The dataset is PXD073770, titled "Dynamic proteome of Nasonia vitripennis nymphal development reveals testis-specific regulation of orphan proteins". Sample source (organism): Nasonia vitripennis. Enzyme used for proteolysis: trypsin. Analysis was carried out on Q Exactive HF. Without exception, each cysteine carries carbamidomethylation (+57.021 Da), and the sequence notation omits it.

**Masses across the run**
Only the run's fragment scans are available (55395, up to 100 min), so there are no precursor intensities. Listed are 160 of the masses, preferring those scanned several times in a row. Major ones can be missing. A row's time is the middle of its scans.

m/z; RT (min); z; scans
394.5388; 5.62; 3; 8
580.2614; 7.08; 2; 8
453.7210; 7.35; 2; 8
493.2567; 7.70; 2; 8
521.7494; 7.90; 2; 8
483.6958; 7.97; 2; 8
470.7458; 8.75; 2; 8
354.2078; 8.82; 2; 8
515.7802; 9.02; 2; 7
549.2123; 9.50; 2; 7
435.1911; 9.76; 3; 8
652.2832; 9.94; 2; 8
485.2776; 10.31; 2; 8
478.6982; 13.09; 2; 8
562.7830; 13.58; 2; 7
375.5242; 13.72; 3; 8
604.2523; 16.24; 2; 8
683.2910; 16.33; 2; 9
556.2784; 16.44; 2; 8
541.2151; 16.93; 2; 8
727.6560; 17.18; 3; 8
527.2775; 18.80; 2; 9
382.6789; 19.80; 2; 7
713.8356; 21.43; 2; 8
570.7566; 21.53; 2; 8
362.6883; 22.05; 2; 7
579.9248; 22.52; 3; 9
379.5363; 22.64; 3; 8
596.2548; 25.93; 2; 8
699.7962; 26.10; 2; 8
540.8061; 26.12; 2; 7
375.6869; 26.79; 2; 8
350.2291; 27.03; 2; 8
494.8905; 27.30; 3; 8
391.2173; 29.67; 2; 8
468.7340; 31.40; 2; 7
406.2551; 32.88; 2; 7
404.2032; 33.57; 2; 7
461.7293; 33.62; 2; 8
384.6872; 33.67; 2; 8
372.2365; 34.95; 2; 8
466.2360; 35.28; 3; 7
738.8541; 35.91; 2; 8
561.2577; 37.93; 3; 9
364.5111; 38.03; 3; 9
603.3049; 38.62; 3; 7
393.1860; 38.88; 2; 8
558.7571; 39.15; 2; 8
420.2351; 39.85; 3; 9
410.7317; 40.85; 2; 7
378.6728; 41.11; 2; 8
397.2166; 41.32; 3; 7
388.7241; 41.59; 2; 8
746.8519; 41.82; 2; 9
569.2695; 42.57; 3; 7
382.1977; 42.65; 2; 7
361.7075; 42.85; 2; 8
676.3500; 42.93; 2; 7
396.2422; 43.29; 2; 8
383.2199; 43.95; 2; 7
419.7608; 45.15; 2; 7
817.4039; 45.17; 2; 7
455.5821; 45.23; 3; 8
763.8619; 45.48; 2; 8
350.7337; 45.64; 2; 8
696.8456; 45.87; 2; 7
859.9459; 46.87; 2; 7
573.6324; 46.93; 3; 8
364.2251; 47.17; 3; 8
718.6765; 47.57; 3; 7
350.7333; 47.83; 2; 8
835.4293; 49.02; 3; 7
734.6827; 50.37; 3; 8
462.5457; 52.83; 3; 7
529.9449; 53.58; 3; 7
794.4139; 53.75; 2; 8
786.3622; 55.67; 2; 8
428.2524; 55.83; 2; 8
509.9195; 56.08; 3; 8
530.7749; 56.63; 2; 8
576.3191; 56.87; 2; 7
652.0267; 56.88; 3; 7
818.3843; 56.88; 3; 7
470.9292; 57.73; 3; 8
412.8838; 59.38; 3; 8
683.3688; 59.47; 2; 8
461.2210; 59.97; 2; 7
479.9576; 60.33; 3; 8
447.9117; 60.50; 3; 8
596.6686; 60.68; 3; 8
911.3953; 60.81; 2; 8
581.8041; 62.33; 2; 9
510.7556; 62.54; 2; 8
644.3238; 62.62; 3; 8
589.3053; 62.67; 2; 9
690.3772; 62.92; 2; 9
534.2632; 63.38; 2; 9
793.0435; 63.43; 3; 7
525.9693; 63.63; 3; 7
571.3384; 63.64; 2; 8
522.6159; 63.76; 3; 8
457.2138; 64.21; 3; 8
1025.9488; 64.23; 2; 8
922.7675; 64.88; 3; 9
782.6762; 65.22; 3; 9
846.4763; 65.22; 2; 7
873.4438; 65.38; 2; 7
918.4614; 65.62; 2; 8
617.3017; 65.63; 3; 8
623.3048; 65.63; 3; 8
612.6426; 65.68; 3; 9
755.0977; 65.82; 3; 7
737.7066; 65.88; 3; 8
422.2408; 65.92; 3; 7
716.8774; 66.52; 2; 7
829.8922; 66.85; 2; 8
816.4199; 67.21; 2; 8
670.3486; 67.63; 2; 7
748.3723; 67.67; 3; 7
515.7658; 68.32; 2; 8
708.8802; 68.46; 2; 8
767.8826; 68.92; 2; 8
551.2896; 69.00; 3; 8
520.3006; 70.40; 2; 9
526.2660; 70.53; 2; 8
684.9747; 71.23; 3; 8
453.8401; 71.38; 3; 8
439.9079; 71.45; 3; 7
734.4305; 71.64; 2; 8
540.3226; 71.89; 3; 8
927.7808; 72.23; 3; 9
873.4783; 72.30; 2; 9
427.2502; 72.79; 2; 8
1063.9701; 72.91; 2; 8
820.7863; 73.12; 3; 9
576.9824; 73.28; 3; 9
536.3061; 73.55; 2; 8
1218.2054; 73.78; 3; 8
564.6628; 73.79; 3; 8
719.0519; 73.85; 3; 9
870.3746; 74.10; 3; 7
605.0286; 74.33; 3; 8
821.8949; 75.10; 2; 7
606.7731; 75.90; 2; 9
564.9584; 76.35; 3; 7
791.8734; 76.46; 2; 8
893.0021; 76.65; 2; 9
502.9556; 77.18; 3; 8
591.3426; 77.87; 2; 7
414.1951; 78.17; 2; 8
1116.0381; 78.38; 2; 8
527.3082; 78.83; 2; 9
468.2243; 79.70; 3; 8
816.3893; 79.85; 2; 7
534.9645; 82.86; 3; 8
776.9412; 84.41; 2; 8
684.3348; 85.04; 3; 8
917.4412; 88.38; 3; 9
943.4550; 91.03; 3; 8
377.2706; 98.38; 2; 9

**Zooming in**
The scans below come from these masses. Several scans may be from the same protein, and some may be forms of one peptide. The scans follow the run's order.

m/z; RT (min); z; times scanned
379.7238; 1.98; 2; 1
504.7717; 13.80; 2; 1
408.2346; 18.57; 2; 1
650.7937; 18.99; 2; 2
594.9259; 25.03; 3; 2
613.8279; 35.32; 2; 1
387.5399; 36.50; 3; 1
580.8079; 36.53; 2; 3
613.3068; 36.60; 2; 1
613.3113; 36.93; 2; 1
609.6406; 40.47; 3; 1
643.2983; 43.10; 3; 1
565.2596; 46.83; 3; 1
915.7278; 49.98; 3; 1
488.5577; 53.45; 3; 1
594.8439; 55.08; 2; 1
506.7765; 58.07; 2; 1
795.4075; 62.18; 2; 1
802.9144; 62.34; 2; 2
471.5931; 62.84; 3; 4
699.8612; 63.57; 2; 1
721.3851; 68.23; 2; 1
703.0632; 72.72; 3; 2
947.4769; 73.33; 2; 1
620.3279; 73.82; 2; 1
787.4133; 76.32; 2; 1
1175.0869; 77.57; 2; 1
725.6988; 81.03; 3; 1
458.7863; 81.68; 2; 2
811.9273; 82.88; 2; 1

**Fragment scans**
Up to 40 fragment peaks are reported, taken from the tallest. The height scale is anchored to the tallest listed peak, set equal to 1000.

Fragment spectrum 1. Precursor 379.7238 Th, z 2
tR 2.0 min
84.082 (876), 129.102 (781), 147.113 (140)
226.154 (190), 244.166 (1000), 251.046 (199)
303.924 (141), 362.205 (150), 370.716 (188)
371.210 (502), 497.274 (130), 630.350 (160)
Assigned peaks:
ion	m/z
y2	244.166
Imm-K-NH3	84.082
y1-H2O	129.102
p-NH3^2	371.210
y2-H2O	226.154
p-H2O^2	370.716
y6	630.350
y1	147.113
b5-H2O	497.274
Best hit: KDGTLPK (85%)

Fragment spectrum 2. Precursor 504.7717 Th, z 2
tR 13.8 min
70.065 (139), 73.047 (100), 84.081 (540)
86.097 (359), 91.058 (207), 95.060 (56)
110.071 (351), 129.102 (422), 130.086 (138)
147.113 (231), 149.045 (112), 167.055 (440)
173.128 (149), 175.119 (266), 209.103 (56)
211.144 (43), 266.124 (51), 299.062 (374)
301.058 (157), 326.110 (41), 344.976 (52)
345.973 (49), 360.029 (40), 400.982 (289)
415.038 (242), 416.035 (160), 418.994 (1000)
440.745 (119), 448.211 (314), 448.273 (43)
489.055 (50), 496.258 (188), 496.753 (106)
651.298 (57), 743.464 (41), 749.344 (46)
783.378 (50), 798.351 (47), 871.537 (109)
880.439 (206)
Assigned peaks:
ion	m/z
Imm-K-NH3	84.081
y1-H2O	129.102
Imm-L/I	86.097
y1	147.113
y8	880.439
p-NH3^2	496.258
Imm-P	70.065
y1-NH3	130.086
y7	783.378
b7	749.344
y4	448.273
Best hit: KPGYDSTIK (99%)

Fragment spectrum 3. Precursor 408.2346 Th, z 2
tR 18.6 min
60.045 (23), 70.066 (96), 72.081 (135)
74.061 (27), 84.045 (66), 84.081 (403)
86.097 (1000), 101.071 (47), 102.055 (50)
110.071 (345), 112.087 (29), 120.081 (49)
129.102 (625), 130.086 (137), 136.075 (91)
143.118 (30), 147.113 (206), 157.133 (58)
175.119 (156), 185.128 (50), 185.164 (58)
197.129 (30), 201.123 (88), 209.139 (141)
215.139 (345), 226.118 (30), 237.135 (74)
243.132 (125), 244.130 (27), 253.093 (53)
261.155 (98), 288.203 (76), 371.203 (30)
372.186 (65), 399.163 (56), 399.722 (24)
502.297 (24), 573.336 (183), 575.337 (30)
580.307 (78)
Assigned peaks:
ion	m/z
Imm-L/I	86.097
y1-H2O	129.102
Imm-K-NH3	84.081
a2	215.139
y1	147.113
y5	573.336
y1-NH3	130.086
b2	243.132
y2	261.155
Imm-E-H2O	84.045
y3-NH3	372.186
internal AL-CO	157.133
Imm-E	102.055
internal AL	185.128
Imm-Q	101.071
y3-H2O	371.203
y2-NH3	244.130
y4	502.297
p-NH3^2	399.722
Best hit: LEALQNK (90%)

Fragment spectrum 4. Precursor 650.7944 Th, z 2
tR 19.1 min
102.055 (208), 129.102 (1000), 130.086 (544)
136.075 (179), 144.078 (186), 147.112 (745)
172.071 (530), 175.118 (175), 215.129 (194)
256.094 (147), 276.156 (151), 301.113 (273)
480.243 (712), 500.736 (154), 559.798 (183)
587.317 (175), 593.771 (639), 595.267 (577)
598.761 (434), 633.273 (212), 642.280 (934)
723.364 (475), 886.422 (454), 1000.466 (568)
Assigned peaks:
ion	m/z
y1-H2O	129.102
p-NH3^2	642.280
y1	147.112
y4	480.243
y10^2	593.771
y5	595.267
y8	1000.466
y1-NH3	130.086
b2	172.071
y6	723.364
y7	886.422
b3	301.113
Imm-E	102.055
a2	144.078
Imm-Y	136.075
y8^2	500.736
y2	276.156
Best hit: NGENYKDGFEK (99%)

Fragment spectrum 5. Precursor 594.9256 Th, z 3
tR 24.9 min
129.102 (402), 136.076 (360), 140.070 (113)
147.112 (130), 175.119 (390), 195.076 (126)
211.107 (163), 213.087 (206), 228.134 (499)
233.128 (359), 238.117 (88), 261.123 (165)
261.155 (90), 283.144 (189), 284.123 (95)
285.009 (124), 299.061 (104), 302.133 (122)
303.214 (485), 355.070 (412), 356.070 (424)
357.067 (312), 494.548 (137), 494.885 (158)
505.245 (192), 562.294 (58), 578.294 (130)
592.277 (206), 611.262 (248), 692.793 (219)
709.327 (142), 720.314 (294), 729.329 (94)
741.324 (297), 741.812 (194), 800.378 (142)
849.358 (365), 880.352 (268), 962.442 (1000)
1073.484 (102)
Assigned peaks:
ion	m/z
y1-H2O	129.102
Imm-Y	136.076
y12^2	741.324
y10^2	611.262
y11^2	692.793
y5	592.277
b2-H2O	213.087
y4	505.245
y12^3 iso1	494.885
y7	800.378
y12^3	494.548
y1	147.112
b3	302.133
b3-H2O	284.123
y6	729.329
y2	261.155
Best hit: ETAPYYEEAHSPM(ox)NK (99%)

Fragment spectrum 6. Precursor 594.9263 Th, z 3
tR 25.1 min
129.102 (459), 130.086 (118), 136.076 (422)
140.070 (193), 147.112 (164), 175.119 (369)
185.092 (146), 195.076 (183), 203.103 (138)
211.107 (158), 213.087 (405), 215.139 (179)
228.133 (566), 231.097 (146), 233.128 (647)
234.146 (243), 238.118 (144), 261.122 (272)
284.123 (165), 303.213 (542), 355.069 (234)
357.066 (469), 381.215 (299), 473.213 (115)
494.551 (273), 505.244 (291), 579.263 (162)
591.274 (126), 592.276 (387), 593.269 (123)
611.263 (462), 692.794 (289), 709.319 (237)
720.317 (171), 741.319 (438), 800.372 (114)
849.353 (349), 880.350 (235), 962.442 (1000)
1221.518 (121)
The same precursor as scan 5 and at about the same time. Recurring here: that scan's y1, y4, y5, y7, y10^2, y11^2, y12^2 and y12^3.
Assigned peaks:
ion	m/z
y10^2	611.263
y1-H2O	129.102
y12^2	741.319
Imm-Y	136.076
b2-H2O	213.087
y5	592.276
y4	505.244
y11^2	692.794
y12^3	494.551
y12-CH4SO^2	709.319
b3-H2O	284.123
y1	147.112
y10-CH4SO^2	579.263
b2	231.097
a2	203.103
y10	1221.518
y1-NH3	130.086
y7	800.372
Best hit: ETAPYYEEAHSPM(ox)NK (99%)
Apparently also in the isolation window: VQLEEESEAR, charge 2, m/z 595.29; its peaks: y1 175.119, b2 228.133, y5 591.274, y6 720.317, y7 849.353, y8 962.442

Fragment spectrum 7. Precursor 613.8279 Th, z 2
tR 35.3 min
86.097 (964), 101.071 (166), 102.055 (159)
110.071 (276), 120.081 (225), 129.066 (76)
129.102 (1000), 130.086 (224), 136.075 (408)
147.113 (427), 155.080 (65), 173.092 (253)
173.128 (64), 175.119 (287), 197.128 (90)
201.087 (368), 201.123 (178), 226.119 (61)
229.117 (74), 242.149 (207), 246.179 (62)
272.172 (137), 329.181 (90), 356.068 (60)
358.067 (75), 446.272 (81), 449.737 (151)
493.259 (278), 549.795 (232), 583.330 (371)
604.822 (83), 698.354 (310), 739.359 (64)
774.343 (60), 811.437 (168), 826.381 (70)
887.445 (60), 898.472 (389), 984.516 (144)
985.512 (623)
Assigned peaks:
ion	m/z
Imm-L/I	86.097
y9	985.512
y8	898.472
y5	583.330
y6	698.354
y1	175.119
y9^2	493.259
Imm-H	110.071
y10^2	549.795
b3	242.149
internal LS	201.123
y7	811.437
a2	101.071
y8^2	449.737
b4	329.181
p-H2O^2	604.822
y4	446.272
b2	129.066
internal LD	229.117
internal LS-CO	173.128
Best hit: GALSSLDHSAIR (99%)

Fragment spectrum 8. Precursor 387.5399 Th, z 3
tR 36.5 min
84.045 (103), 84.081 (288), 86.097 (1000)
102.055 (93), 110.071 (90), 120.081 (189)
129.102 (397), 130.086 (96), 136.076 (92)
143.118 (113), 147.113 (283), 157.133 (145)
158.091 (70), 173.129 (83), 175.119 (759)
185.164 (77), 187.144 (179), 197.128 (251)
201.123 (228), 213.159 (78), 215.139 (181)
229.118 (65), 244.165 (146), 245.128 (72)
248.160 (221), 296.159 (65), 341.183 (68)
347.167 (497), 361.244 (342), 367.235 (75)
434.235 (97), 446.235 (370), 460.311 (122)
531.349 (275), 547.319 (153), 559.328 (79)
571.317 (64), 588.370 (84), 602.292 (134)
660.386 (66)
Assigned peaks:
ion	m/z
Imm-L/I	86.097
y1	175.119
y3	347.167
y4	446.235
Imm-K-NH3	84.081
Imm-F	120.081
b5	602.292
y1-NH3	158.091
Best hit: DNKPFLVGDR (90%)

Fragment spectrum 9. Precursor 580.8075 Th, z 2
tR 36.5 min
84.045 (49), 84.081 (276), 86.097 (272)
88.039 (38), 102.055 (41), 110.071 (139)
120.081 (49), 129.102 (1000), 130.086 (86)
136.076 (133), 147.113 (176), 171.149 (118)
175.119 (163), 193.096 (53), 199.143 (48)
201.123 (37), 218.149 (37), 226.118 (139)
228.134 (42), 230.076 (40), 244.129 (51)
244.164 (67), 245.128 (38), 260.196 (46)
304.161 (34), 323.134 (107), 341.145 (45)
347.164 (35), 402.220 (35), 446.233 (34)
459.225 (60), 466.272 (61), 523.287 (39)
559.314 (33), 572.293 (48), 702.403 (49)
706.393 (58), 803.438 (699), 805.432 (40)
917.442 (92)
The same neutral mass as scan 8, at another charge and at about the same time. Recurring here: scan 8's y1, y3 and y4.
Assigned peaks:
ion	m/z
y7	803.438
Imm-K-NH3	84.081
Imm-L/I	86.097
y1	175.119
y8^2	466.272
y6	706.393
Imm-F	120.081
p-NH3^2	572.293
b3-NH3	341.145
b2	230.076
y9^2	523.287
a1	88.039
y7^2	402.220
y3	347.164
y4	446.233
y5	559.314
Best hit: DNKPFLVGDR (99%)

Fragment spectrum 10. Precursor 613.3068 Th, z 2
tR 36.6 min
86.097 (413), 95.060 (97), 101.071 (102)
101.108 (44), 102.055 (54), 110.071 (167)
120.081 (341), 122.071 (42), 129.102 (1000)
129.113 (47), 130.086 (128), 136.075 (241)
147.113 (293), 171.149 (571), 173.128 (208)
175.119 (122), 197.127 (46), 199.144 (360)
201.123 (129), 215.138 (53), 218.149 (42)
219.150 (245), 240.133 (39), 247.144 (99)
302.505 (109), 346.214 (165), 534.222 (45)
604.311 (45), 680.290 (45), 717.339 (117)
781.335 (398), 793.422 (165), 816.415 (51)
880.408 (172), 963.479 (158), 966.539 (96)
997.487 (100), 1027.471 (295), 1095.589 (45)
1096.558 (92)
Assigned peaks:
ion	m/z
y1-H2O	129.102
a2	171.149
y6	781.335
b2	199.144
Imm-F	120.081
y8	1027.471
y1	147.113
internal VF-CO	219.150
internal VT-CO	173.128
y7	880.408
b3	346.214
y8-CH4SO	963.479
internal VT	201.123
y1-NH3	130.086
y6-CH4SO	717.339
Imm-Q	101.071
internal VF	247.144
Imm-E	102.055
y4-NH3	534.222
y5	680.290
p-H2O^2	604.311
Imm-K	101.108
Best hit: VVFVTEQM(ox)EK (90%)

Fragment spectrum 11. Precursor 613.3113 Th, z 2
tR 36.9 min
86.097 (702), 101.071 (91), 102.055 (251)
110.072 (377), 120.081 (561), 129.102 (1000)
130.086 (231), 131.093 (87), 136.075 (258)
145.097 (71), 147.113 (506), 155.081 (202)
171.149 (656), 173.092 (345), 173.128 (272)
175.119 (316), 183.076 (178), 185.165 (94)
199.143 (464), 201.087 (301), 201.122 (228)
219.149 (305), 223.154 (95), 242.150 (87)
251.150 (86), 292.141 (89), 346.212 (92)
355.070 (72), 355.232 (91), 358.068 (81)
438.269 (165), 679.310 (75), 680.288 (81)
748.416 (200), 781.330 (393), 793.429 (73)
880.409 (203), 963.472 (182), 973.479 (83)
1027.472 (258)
Same precursor as scan 10 and at about the same time. Shared peaks include that scan's b2, b3, y1, y5, y6, y7 and y8.
Assigned peaks:
ion	m/z
y1-H2O	129.102
a2	171.149
Imm-F	120.081
y1	147.113
b2	199.143
y6	781.330
y8	1027.472
Imm-E	102.055
y1-NH3	130.086
y7	880.409
y8-CH4SO	963.472
b3	346.212
Imm-Q	101.071
y5	680.288
Best hit: VVFVTEQM(ox)EK (99%)

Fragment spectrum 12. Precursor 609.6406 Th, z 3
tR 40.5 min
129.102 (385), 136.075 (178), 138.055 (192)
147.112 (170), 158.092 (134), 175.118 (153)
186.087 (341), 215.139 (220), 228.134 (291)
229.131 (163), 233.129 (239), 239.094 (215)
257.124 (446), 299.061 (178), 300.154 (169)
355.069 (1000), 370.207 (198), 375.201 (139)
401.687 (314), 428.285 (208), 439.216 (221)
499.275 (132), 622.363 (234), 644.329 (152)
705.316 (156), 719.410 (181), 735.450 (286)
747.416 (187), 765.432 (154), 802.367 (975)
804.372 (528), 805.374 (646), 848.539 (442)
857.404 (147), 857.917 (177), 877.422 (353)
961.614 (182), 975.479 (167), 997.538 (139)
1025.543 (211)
Assigned peaks:
ion	m/z
y7	802.367
y7^2	401.687
b4-NH3^2	233.129
b9	1025.543
b7-H2O	747.416
Imm-Y	136.075
y2-NH3	229.131
y6	705.316
b7	765.432
y1	175.118
y15^2	857.404
a9	997.538
y1-NH3	158.092
Best hit: LPDRVPSPYPNEESAR (90%)

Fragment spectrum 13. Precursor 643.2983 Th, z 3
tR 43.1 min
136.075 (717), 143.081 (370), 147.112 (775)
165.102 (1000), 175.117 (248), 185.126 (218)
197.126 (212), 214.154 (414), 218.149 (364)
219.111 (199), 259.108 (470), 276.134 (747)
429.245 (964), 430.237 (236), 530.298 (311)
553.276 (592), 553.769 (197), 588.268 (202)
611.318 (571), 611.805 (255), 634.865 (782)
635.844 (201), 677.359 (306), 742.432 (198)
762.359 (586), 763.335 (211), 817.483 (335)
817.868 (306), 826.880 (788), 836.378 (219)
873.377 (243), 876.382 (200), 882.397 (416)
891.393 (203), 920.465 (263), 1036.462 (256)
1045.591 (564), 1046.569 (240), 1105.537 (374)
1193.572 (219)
Assigned peaks:
ion	m/z
y4	429.245
y14^2	826.880
y1	147.112
b2	276.134
y13^2	762.359
b2-NH3	259.108
y2	218.149
y6	677.359
y14-H2O^2	817.868
b15^2	891.393
Best hit: FQESNECLDKFTPNAK (90%)

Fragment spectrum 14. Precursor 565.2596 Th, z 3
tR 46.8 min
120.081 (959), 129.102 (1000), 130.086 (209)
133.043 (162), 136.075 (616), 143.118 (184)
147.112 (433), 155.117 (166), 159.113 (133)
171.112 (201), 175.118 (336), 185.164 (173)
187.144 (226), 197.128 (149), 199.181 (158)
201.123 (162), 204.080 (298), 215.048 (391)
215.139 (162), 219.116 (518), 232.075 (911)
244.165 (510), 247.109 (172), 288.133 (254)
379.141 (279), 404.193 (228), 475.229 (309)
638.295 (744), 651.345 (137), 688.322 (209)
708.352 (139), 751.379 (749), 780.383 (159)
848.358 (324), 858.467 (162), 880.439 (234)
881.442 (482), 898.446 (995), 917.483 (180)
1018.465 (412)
Assigned peaks: -
Best hit: no confident match
Some peaks fit a peptide that may have been co-isolated: ACFLYACPK, charge 2, m/z 565.26; its peaks: y1 147.112, b2 232.075, y2 244.165, b3 379.141, y3 404.193, y5 638.295, y6 751.379, y7 898.446

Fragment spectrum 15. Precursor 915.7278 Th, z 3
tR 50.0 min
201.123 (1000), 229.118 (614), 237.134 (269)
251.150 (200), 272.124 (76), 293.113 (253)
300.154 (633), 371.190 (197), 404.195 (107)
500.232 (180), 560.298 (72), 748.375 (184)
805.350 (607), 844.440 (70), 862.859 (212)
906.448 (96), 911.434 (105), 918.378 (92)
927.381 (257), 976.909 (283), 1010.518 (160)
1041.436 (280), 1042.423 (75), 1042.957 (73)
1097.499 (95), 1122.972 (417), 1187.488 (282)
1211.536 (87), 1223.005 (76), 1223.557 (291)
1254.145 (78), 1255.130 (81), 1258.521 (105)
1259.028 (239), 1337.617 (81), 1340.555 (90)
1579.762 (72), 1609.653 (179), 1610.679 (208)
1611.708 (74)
Assigned peaks:
ion	m/z
a2	201.123
b3	300.154
b2	229.118
y14^2	805.350
y19^2	1122.972
y17^2	976.909
y20^2	1187.488
y18^2	1041.436
y16^2	927.381
internal EY	293.113
y22^2 iso1	1259.028
y15^2	862.859
b4	371.190
y6	748.375
b5	500.232
y3	404.195
y7	911.434
y22^2	1258.521
y9	1097.499
y16-H2O^2	918.378
y10	1211.536
internal AAE	272.124
y21^2	1223.005
y4	560.298
Best hit: DIAAEYEVEDGPDENGEYSTRPCK picked at isotope +1 (99%)

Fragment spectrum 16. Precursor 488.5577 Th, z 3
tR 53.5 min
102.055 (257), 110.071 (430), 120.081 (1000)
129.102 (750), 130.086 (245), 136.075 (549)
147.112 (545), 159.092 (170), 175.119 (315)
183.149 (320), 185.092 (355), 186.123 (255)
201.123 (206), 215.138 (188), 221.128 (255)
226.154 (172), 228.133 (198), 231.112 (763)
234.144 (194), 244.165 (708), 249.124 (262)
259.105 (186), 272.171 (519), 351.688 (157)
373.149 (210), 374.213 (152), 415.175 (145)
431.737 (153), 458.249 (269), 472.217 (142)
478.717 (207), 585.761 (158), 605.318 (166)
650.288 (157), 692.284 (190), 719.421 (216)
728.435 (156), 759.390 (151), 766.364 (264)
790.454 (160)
Assigned peaks:
ion	m/z
Imm-F	120.081
y1-H2O	129.102
y2	244.165
Imm-Y	136.075
y1	147.112
Imm-H	110.071
a2	249.124
a1	102.055
y1-NH3	130.086
b3-H2O	373.149
y7-H2O^2	478.717
b2-H2O	259.105
y2-H2O	226.154
Imm-W	159.092
y9-NH3^2	585.761
b4-H2O	472.217
Best hit: EFNVEDHWYPK (60%)

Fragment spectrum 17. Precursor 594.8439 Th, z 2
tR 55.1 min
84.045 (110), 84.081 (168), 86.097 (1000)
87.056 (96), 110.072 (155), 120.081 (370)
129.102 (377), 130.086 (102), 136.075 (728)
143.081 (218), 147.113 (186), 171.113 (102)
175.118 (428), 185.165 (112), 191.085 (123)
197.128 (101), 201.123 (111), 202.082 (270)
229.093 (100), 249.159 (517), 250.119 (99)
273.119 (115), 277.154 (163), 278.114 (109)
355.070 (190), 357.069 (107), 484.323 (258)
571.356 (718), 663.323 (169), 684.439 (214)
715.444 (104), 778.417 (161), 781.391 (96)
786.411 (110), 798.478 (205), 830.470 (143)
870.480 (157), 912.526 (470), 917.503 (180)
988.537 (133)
Assigned peaks:
ion	m/z
Imm-L/I	86.097
Imm-Y	136.075
y5	571.356
a2	249.159
y8	912.526
y1	175.118
y4	484.323
y6	684.439
y7	798.478
b2	277.154
internal IS	201.123
internal YN	278.114
internal NN	229.093
internal YN-CO	250.119
Imm-N	87.056
Best hit: LYNNISPLVR (90%)

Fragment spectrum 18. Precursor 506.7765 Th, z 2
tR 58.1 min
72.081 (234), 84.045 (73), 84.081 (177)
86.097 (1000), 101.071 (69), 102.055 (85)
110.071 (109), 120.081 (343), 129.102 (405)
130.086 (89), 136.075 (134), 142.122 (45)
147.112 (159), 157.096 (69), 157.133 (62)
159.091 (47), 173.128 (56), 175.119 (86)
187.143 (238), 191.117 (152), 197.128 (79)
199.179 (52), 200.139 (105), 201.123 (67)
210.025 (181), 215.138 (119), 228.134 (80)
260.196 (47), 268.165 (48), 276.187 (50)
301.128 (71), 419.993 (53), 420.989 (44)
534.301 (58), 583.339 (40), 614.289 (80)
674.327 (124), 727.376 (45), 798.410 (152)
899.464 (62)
Assigned peaks:
ion	m/z
Imm-L/I	86.097
Imm-F	120.081
a2	187.143
y6	798.410
Imm-Y	136.075
b2	215.138
y1	175.119
Imm-E	102.055
y4	614.289
b2-H2O	197.128
Imm-E-H2O	84.045
y7	899.464
b3-H2O	268.165
y5	727.376
Best hit: ITAIEFYR (99%)

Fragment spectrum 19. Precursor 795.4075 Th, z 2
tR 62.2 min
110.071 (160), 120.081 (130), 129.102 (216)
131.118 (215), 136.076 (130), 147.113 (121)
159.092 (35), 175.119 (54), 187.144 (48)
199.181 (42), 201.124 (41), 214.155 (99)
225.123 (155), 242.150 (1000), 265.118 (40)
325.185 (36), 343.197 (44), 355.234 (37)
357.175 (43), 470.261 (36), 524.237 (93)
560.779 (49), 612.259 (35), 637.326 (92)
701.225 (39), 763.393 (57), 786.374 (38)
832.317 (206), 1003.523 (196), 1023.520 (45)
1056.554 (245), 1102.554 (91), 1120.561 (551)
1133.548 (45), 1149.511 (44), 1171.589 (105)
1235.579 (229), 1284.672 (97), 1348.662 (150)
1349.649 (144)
Assigned peaks:
ion	m/z
b2	242.150
y10	1120.561
y10-CH4SO	1056.554
y11	1235.579
y1-H2O	129.102
b2-NH3	225.123
y12	1348.662
y1	147.113
y11-CH4SO	1171.589
a2	214.155
y12-CH4SO	1284.672
y4	524.237
y5	637.326
y10-H2O	1102.554
y10^2	560.779
internal QID	357.175
b3	355.234
b4	470.261
Best hit: LQIDPSGEIIEM(ox)TK (99%)

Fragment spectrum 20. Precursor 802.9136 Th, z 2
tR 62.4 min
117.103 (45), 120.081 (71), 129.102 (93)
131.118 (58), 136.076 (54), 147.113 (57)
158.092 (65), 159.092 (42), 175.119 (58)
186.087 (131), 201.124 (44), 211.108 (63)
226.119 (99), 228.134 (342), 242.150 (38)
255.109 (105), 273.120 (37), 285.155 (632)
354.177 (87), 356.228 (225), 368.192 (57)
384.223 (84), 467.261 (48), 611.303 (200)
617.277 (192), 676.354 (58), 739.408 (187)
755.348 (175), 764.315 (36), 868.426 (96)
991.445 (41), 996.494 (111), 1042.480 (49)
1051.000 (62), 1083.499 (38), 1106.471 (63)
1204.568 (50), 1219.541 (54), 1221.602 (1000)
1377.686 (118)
Assigned peaks:
ion	m/z
y10	1221.602
b3	285.155
b2	228.134
a4	356.228
y6	755.348
internal QG	186.087
y12	1377.686
y8	996.494
internal PQ	226.119
y7	868.426
internal PQQ	354.177
b4	384.223
y1-NH3	158.092
b2-NH3	211.108
y1	175.119
Imm-Y	136.076
y10-NH3	1204.568
internal PQQL	467.261
internal QL	242.150
Best hit: VQGVPQQLGSYICR (99%)

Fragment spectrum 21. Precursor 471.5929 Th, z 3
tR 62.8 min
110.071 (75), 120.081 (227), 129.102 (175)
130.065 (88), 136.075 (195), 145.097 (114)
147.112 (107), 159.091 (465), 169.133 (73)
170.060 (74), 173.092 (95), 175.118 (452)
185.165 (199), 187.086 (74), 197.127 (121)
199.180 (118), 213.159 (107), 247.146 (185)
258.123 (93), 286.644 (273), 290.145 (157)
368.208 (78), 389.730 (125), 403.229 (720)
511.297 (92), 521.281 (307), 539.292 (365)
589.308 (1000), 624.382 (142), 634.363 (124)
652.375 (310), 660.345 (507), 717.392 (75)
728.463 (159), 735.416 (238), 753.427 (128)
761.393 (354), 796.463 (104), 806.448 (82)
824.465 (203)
Assigned peaks:
ion	m/z
y4	589.308
y3	403.229
y5	660.345
Imm-W	159.091
y1	175.118
b5	539.292
y6	761.393
b6	652.375
b5-H2O	521.281
y4-NH3^2	286.644
b7-H2O	735.416
b8	824.465
internal VL-CO	185.165
y2	290.145
a6	624.382
b7	753.427
b6-H2O	634.363
internal PV	197.127
internal TA-CO	145.097
internal VL	213.159
a8	796.463
internal TA	173.092
internal AW	258.123
a5	511.297
b8-H2O	806.448
b7-H2O^2	368.208
internal PV-CO	169.133
Best hit: EGRPVLTAWLDR (99%)

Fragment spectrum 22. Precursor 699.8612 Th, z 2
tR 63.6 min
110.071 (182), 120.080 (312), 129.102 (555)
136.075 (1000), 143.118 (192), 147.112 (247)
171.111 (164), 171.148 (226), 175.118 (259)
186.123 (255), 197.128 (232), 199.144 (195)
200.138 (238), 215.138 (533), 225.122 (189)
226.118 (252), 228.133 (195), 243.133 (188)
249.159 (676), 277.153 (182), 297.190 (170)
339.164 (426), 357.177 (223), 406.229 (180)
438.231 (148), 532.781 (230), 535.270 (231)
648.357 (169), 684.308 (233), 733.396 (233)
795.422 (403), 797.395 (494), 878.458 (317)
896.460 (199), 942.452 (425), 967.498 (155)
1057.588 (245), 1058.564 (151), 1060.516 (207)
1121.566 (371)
Assigned peaks:
ion	m/z
y1-H2O	129.102
a2	215.138
b3-H2O	339.164
y8	942.452
y7	795.422
y8-CH4SO	878.458
Imm-F	120.080
y1	147.112
y2-H2O	200.138
y5	535.270
b3	357.177
b2-H2O	225.122
b2	243.133
y4	406.229
y6	648.357
b4-H2O	438.231
Best hit: ELNVM(ox)FIETSAK picked at isotope +1 (90%)

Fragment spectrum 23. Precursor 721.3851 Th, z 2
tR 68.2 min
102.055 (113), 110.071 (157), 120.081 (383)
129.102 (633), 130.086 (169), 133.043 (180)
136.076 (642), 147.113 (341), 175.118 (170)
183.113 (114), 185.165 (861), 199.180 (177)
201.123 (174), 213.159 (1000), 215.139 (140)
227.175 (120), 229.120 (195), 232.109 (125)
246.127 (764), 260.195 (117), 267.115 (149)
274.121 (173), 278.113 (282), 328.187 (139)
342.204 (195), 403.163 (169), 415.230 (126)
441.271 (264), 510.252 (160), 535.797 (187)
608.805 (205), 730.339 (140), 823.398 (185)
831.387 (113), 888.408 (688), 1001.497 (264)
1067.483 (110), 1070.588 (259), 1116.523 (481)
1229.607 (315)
Assigned peaks:
ion	m/z
b2	213.159
a2	185.165
y8	888.408
Imm-Y	136.076
y1-H2O	129.102
y10	1116.523
y1	147.113
y11	1229.607
b4	441.271
y9	1001.497
internal ID	229.120
internal LID	342.204
internal LI-CO	199.180
internal ID-CO	201.123
y1-NH3	130.086
y4	510.252
y6	730.339
internal LI	227.175
Imm-E	102.055
y7	831.387
Best hit: VLIDIGTGYYAEK (99%)

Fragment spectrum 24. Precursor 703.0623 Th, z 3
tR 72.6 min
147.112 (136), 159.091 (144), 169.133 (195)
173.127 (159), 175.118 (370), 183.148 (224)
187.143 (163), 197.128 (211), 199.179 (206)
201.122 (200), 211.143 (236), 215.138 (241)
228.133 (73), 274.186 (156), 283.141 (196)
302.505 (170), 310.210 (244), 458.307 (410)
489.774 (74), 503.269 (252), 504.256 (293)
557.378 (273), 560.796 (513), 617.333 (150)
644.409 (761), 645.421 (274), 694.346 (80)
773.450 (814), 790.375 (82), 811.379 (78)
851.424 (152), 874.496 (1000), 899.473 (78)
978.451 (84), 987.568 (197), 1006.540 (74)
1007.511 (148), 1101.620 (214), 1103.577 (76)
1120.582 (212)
Assigned peaks:
ion	m/z
y8	874.496
y7	773.450
y6	644.409
b10^2	560.796
y4	458.307
y1	175.118
y5	557.378
b3	310.210
internal LT	215.138
b2	211.143
a2	183.148
y10	1101.620
b10	1120.582
internal PV	197.128
y9	987.568
internal PV-CO	169.133
internal LT-CO	187.143
y2	274.186
b11^2	617.333
y16^2	899.473
b9	1006.540
internal NL	228.133
Best hit: LPVIQHNGFNLTESVAIVR (99%)

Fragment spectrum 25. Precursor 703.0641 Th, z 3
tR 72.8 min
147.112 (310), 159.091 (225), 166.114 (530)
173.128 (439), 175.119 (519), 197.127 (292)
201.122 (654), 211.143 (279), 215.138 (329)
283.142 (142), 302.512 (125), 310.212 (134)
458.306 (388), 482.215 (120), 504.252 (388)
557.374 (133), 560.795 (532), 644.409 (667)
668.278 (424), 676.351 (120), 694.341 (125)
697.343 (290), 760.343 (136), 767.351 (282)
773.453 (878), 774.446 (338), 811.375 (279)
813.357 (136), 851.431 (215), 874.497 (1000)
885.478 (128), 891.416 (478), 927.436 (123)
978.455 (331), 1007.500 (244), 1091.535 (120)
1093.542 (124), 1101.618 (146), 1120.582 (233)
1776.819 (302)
The same precursor as scan 24 and at about the same time. Recurring here: scan 24's b10^2, y1, y4, y5, y6, y7, y8 and y10.
Assigned peaks:
ion	m/z
y8	874.497
y7	773.453
y6	644.409
b10^2	560.795
y1	175.119
y4	458.306
b2	211.143
b10	1120.582
y10	1101.618
b3	310.212
y5	557.374
Best hit: LPVIQHNGFNLTESVAIVR (90%)

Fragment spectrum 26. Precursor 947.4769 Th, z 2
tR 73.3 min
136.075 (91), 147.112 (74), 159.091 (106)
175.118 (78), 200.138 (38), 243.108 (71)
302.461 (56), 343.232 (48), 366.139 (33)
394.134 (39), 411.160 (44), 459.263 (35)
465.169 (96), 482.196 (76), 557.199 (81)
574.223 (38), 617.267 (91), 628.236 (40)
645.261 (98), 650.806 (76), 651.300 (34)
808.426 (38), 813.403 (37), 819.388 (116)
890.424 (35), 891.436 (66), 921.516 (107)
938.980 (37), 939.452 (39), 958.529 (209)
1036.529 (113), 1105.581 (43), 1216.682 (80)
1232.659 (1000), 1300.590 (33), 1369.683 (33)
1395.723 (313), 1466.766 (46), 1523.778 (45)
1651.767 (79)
Assigned peaks:
ion	m/z
y11	1232.659
y12	1395.723
y9	1036.529
y8	921.516
b7-NH3	645.261
Imm-Y	136.075
y1	175.118
b6-NH3	482.196
internal NGA	243.108
y13	1466.766
y14	1523.778
b5-NH3	411.160
y7	808.426
y4	459.263
Best hit: AANNGAYPVDLSYVVNAR (99%)

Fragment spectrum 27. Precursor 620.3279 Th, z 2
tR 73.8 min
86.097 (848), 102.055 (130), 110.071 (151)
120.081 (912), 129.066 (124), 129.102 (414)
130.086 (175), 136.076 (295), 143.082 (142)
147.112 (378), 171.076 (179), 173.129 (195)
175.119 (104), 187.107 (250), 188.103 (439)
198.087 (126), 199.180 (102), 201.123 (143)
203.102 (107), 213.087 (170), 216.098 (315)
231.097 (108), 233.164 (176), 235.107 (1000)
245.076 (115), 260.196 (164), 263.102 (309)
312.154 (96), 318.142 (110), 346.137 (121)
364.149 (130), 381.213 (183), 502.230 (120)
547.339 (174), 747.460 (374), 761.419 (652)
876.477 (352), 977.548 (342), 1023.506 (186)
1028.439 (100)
Assigned peaks:
ion	m/z
a2	235.107
Imm-F	120.081
Imm-L/I	86.097
y1-H2O	129.102
y1	147.112
y7	747.460
y9	977.548
b2	263.102
internal SI-CO	173.129
y1-NH3	130.086
y5	547.339
internal TE-H2O	213.087
y2	260.196
internal SI	201.123
Imm-E	102.055
b3	364.149
b3-H2O	346.137
internal TE	231.097
internal TE-CO	203.102
Best hit: DFTESISTVIK (99%)

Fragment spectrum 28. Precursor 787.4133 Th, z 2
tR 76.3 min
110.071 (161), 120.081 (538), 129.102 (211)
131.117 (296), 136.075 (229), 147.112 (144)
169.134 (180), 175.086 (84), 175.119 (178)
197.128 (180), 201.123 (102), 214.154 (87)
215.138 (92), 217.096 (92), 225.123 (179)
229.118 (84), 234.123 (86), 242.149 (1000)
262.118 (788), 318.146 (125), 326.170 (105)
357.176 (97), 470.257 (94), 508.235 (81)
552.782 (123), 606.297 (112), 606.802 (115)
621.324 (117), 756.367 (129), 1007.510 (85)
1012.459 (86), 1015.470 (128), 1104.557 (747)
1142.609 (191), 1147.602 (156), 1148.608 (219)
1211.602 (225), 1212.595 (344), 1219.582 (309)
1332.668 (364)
Against scan 19, this peptide measures about 15.99 Da lighter. Recurring here: scan 19's b2, b4 and y1. Moved by the same mass, divided by the ion's charge: scan 19's y5 to 621.324, y10 to 1104.557, y10^2 to 552.782, y11 to 1219.582, y12 to 1332.668.
Assigned peaks:
ion	m/z
b2	242.149
y10	1104.557
y12	1332.668
y11	1219.582
y1-H2O	129.102
b2-NH3	225.123
y1	147.112
y10^2	552.782
y5	621.324
internal IDP	326.170
internal QID	357.176
b4	470.257
a2	214.154
y9	1007.510
Best hit: LQIDPSGEIIEMTK (99%)

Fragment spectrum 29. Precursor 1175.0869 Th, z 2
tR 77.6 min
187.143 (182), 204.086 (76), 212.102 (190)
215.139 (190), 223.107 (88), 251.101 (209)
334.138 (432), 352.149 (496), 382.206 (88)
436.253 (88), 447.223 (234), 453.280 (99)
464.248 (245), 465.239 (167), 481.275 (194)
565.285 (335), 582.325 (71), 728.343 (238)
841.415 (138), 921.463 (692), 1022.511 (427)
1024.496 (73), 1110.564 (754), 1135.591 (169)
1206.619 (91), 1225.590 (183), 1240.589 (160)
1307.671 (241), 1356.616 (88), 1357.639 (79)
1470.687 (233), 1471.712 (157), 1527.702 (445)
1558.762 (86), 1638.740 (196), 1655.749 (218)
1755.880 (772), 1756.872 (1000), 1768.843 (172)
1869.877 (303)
Assigned peaks: -
Best hit: unidentified

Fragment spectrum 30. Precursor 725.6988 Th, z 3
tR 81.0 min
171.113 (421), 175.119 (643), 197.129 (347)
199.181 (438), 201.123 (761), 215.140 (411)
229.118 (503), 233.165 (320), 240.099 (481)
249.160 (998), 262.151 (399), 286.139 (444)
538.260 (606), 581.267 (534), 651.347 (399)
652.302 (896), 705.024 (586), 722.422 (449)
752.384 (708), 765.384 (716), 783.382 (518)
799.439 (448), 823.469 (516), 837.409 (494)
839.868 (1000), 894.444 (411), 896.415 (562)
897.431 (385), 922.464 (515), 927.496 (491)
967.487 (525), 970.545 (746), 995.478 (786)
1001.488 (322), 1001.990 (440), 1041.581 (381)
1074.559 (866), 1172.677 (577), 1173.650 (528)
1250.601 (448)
Assigned peaks:
ion	m/z
y9	1074.559
b7-H2O	837.409
y8	927.496
b2-NH3	240.099
y7	799.439
y15-H2O^2	894.444
Best hit: QQLDQELM(ox)VFQDSLHSLK (60%)

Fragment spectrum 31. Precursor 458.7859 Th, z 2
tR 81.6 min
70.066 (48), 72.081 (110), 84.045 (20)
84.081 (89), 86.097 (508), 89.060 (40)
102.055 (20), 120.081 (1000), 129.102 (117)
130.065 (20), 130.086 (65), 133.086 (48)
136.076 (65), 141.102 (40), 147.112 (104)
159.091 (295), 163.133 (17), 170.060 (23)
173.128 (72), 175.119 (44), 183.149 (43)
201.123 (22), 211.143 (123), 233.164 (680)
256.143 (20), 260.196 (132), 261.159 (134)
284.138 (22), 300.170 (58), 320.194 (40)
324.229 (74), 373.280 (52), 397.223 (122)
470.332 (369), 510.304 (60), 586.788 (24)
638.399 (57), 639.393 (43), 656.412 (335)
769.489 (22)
Assigned peaks:
ion	m/z
Imm-F	120.081
a2	233.164
Imm-L/I	86.097
y4	470.332
y5	656.412
Imm-W	159.091
b2	261.159
y2	260.196
internal PI	211.143
internal LWP	397.223
y1-H2O	129.102
y1	147.112
Imm-K-NH3	84.081
internal PII	324.229
y1-NH3	130.086
internal LWPI	510.304
internal LW	300.170
y3	373.280
Imm-P	70.066
internal PI-CO	183.149
y5-NH3^2	320.194
internal WP	284.138
y6	769.489
internal WP-CO	256.143
Best hit: FLWPIIK (99%)

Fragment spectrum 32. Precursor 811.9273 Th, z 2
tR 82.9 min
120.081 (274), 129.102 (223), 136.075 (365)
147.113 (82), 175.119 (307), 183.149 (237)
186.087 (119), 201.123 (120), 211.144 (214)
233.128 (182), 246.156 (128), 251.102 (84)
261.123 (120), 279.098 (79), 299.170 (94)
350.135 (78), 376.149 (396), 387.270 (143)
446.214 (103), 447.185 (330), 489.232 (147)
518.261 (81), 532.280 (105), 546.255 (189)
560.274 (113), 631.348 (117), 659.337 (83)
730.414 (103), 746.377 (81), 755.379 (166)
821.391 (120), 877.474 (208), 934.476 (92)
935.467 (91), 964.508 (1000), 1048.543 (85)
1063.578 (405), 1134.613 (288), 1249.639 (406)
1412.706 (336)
Assigned peaks:
ion	m/z
y8	964.508
y11	1249.639
y9	1063.578
internal PYD	376.149
Imm-Y	136.075
y12	1412.706
internal PYDA	447.185
y1	175.119
y10	1134.613
Imm-F	120.081
a2	183.149
b2	211.144
y7	877.474
internal PYDAV	546.255
internal PY-CO	233.128
y13^2	755.379
b4	489.232
y3	387.270
internal PY	261.123
a6	631.348
b5	560.274
y6	730.414
internal YD-CO	251.102
b6	659.337
b7	746.377
internal YD	279.098
internal YDA	350.135
Best hit: LPYDAVSFEVDLVR (99%)

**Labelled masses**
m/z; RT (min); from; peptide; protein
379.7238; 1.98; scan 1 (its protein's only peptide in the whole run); KDGTLPK; TGF-beta-activated kinase 1 and MAP3K7-binding protein 1 (A0A7M7H944) (rests on one peptide)
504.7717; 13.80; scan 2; KPGYDSTIK; Uncharacterized protein (A0A7M7G2V3)
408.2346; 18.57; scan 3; LEALQNK; Prefoldin subunit 5 (A0A7M7LK25)
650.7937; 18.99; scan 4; NGENYKDGFEK; glutathione transferase (A0A7M6UDL9)
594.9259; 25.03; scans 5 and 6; ETAPYYEEAHSPM(ox)NK; glutathione transferase (A0A7M6UDL9)
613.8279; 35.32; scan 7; GALSSLDHSAIR; Cytochrome c domain-containing protein (A0A7M6UCE9)
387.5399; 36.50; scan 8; DNKPFLVGDR; glutathione transferase (A0A7M6UDL9)
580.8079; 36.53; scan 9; DNKPFLVGDR; glutathione transferase (A0A7M6UDL9)
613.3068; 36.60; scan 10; VVFVTEQM(ox)EK; Prefoldin subunit 5 (A0A7M7LK25)
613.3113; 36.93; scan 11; VVFVTEQM(ox)EK; Prefoldin subunit 5 (A0A7M7LK25)
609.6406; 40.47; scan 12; LPDRVPSPYPNEESAR; Cytochrome c domain-containing protein (A0A7M6UCE9)
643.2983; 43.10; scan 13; FQESNECLDKFTPNAK; Prefoldin subunit 5 (A0A7M7LK25)
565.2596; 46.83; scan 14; unknown; -
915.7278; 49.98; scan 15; DIAAEYEVEDGPDENGEYSTRPCK picked at isotope +1; Cytochrome c domain-containing protein (A0A7M6UCE9)
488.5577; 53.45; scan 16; EFNVEDHWYPK (uncertain); glutathione transferase (A0A7M6UDL9), if the peptide is right
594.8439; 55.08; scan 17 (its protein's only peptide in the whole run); LYNNISPLVR; MICOS complex subunit MIC13 (A0A7M7TCQ8) (rests on one peptide)
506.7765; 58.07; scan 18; ITAIEFYR; Dihydropyrimidine dehydrogenase [NADP(+)] (A0A7M7G545)
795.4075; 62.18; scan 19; LQIDPSGEIIEM(ox)TK; Uncharacterized protein (A0A7M7G2V3)
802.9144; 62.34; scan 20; VQGVPQQLGSYICR; Uncharacterized protein (A0A7M7G2V3)
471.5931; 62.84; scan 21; EGRPVLTAWLDR; glutathione transferase (A0A7M6UDL9)
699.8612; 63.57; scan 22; ELNVM(ox)FIETSAK picked at isotope +1; -
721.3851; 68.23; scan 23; VLIDIGTGYYAEK; Prefoldin subunit 5 (A0A7M7LK25)
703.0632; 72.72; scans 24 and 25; LPVIQHNGFNLTESVAIVR; glutathione transferase (A0A7M6UDL9)
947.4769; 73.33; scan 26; AANNGAYPVDLSYVVNAR; Cytochrome c domain-containing protein (A0A7M6UCE9)
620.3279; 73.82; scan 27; DFTESISTVIK; Uncharacterized protein (A0A7M7G2V3)
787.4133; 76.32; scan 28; LQIDPSGEIIEMTK; Uncharacterized protein (A0A7M7G2V3)
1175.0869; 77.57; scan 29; unknown; -
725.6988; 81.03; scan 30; QQLDQELM(ox)VFQDSLHSLK (uncertain); Prefoldin subunit 5 (A0A7M7LK25), if the peptide is right
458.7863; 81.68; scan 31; FLWPIIK; glutathione transferase (A0A7M6UDL9)
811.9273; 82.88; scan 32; LPYDAVSFEVDLVR; Dihydropyrimidine dehydrogenase [NADP(+)] (A0A7M7G545)

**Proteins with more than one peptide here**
- Scans 2, 19, 20, 27 and 28: 4 peptides of Uncharacterized protein (100118825, A0A7M7G2V3). These scans cover residues 110-129, 253-266 and 299-312 of its 370 residues.
- Scans 3, 10, 11, 13 and 23: 4 peptides of Prefoldin subunit 5 (100116199, A0A7M7LK25). These scans cover residues 53-68, 92-104, 117-126 and 149-155 of its 158 residues. Scan 30 may belong here too.
- Scans 4, 5, 6, 8, 9, 21, 24, 25 and 31: 6 peptides of glutathione transferase (100118227, A0A7M6UDL9). These scans cover residues 37-47, 54-72, 118-124, 154-163, 187-198 and 202-216 of its 227 residues. Scan 16 may belong here too.
- Scans 7, 12, 15 and 26: 4 peptides of Cytochrome c domain-containing protein (A0A7M6UCE9). These scans cover residues 88-99 and 135-192 of its 322 residues.
- Scans 18 and 32: 2 peptides of Dihydropyrimidine dehydrogenase [NADP(+)] (100121034, A0A7M7G545). These scans cover residues 235-248 and 403-410 of its 1025 residues.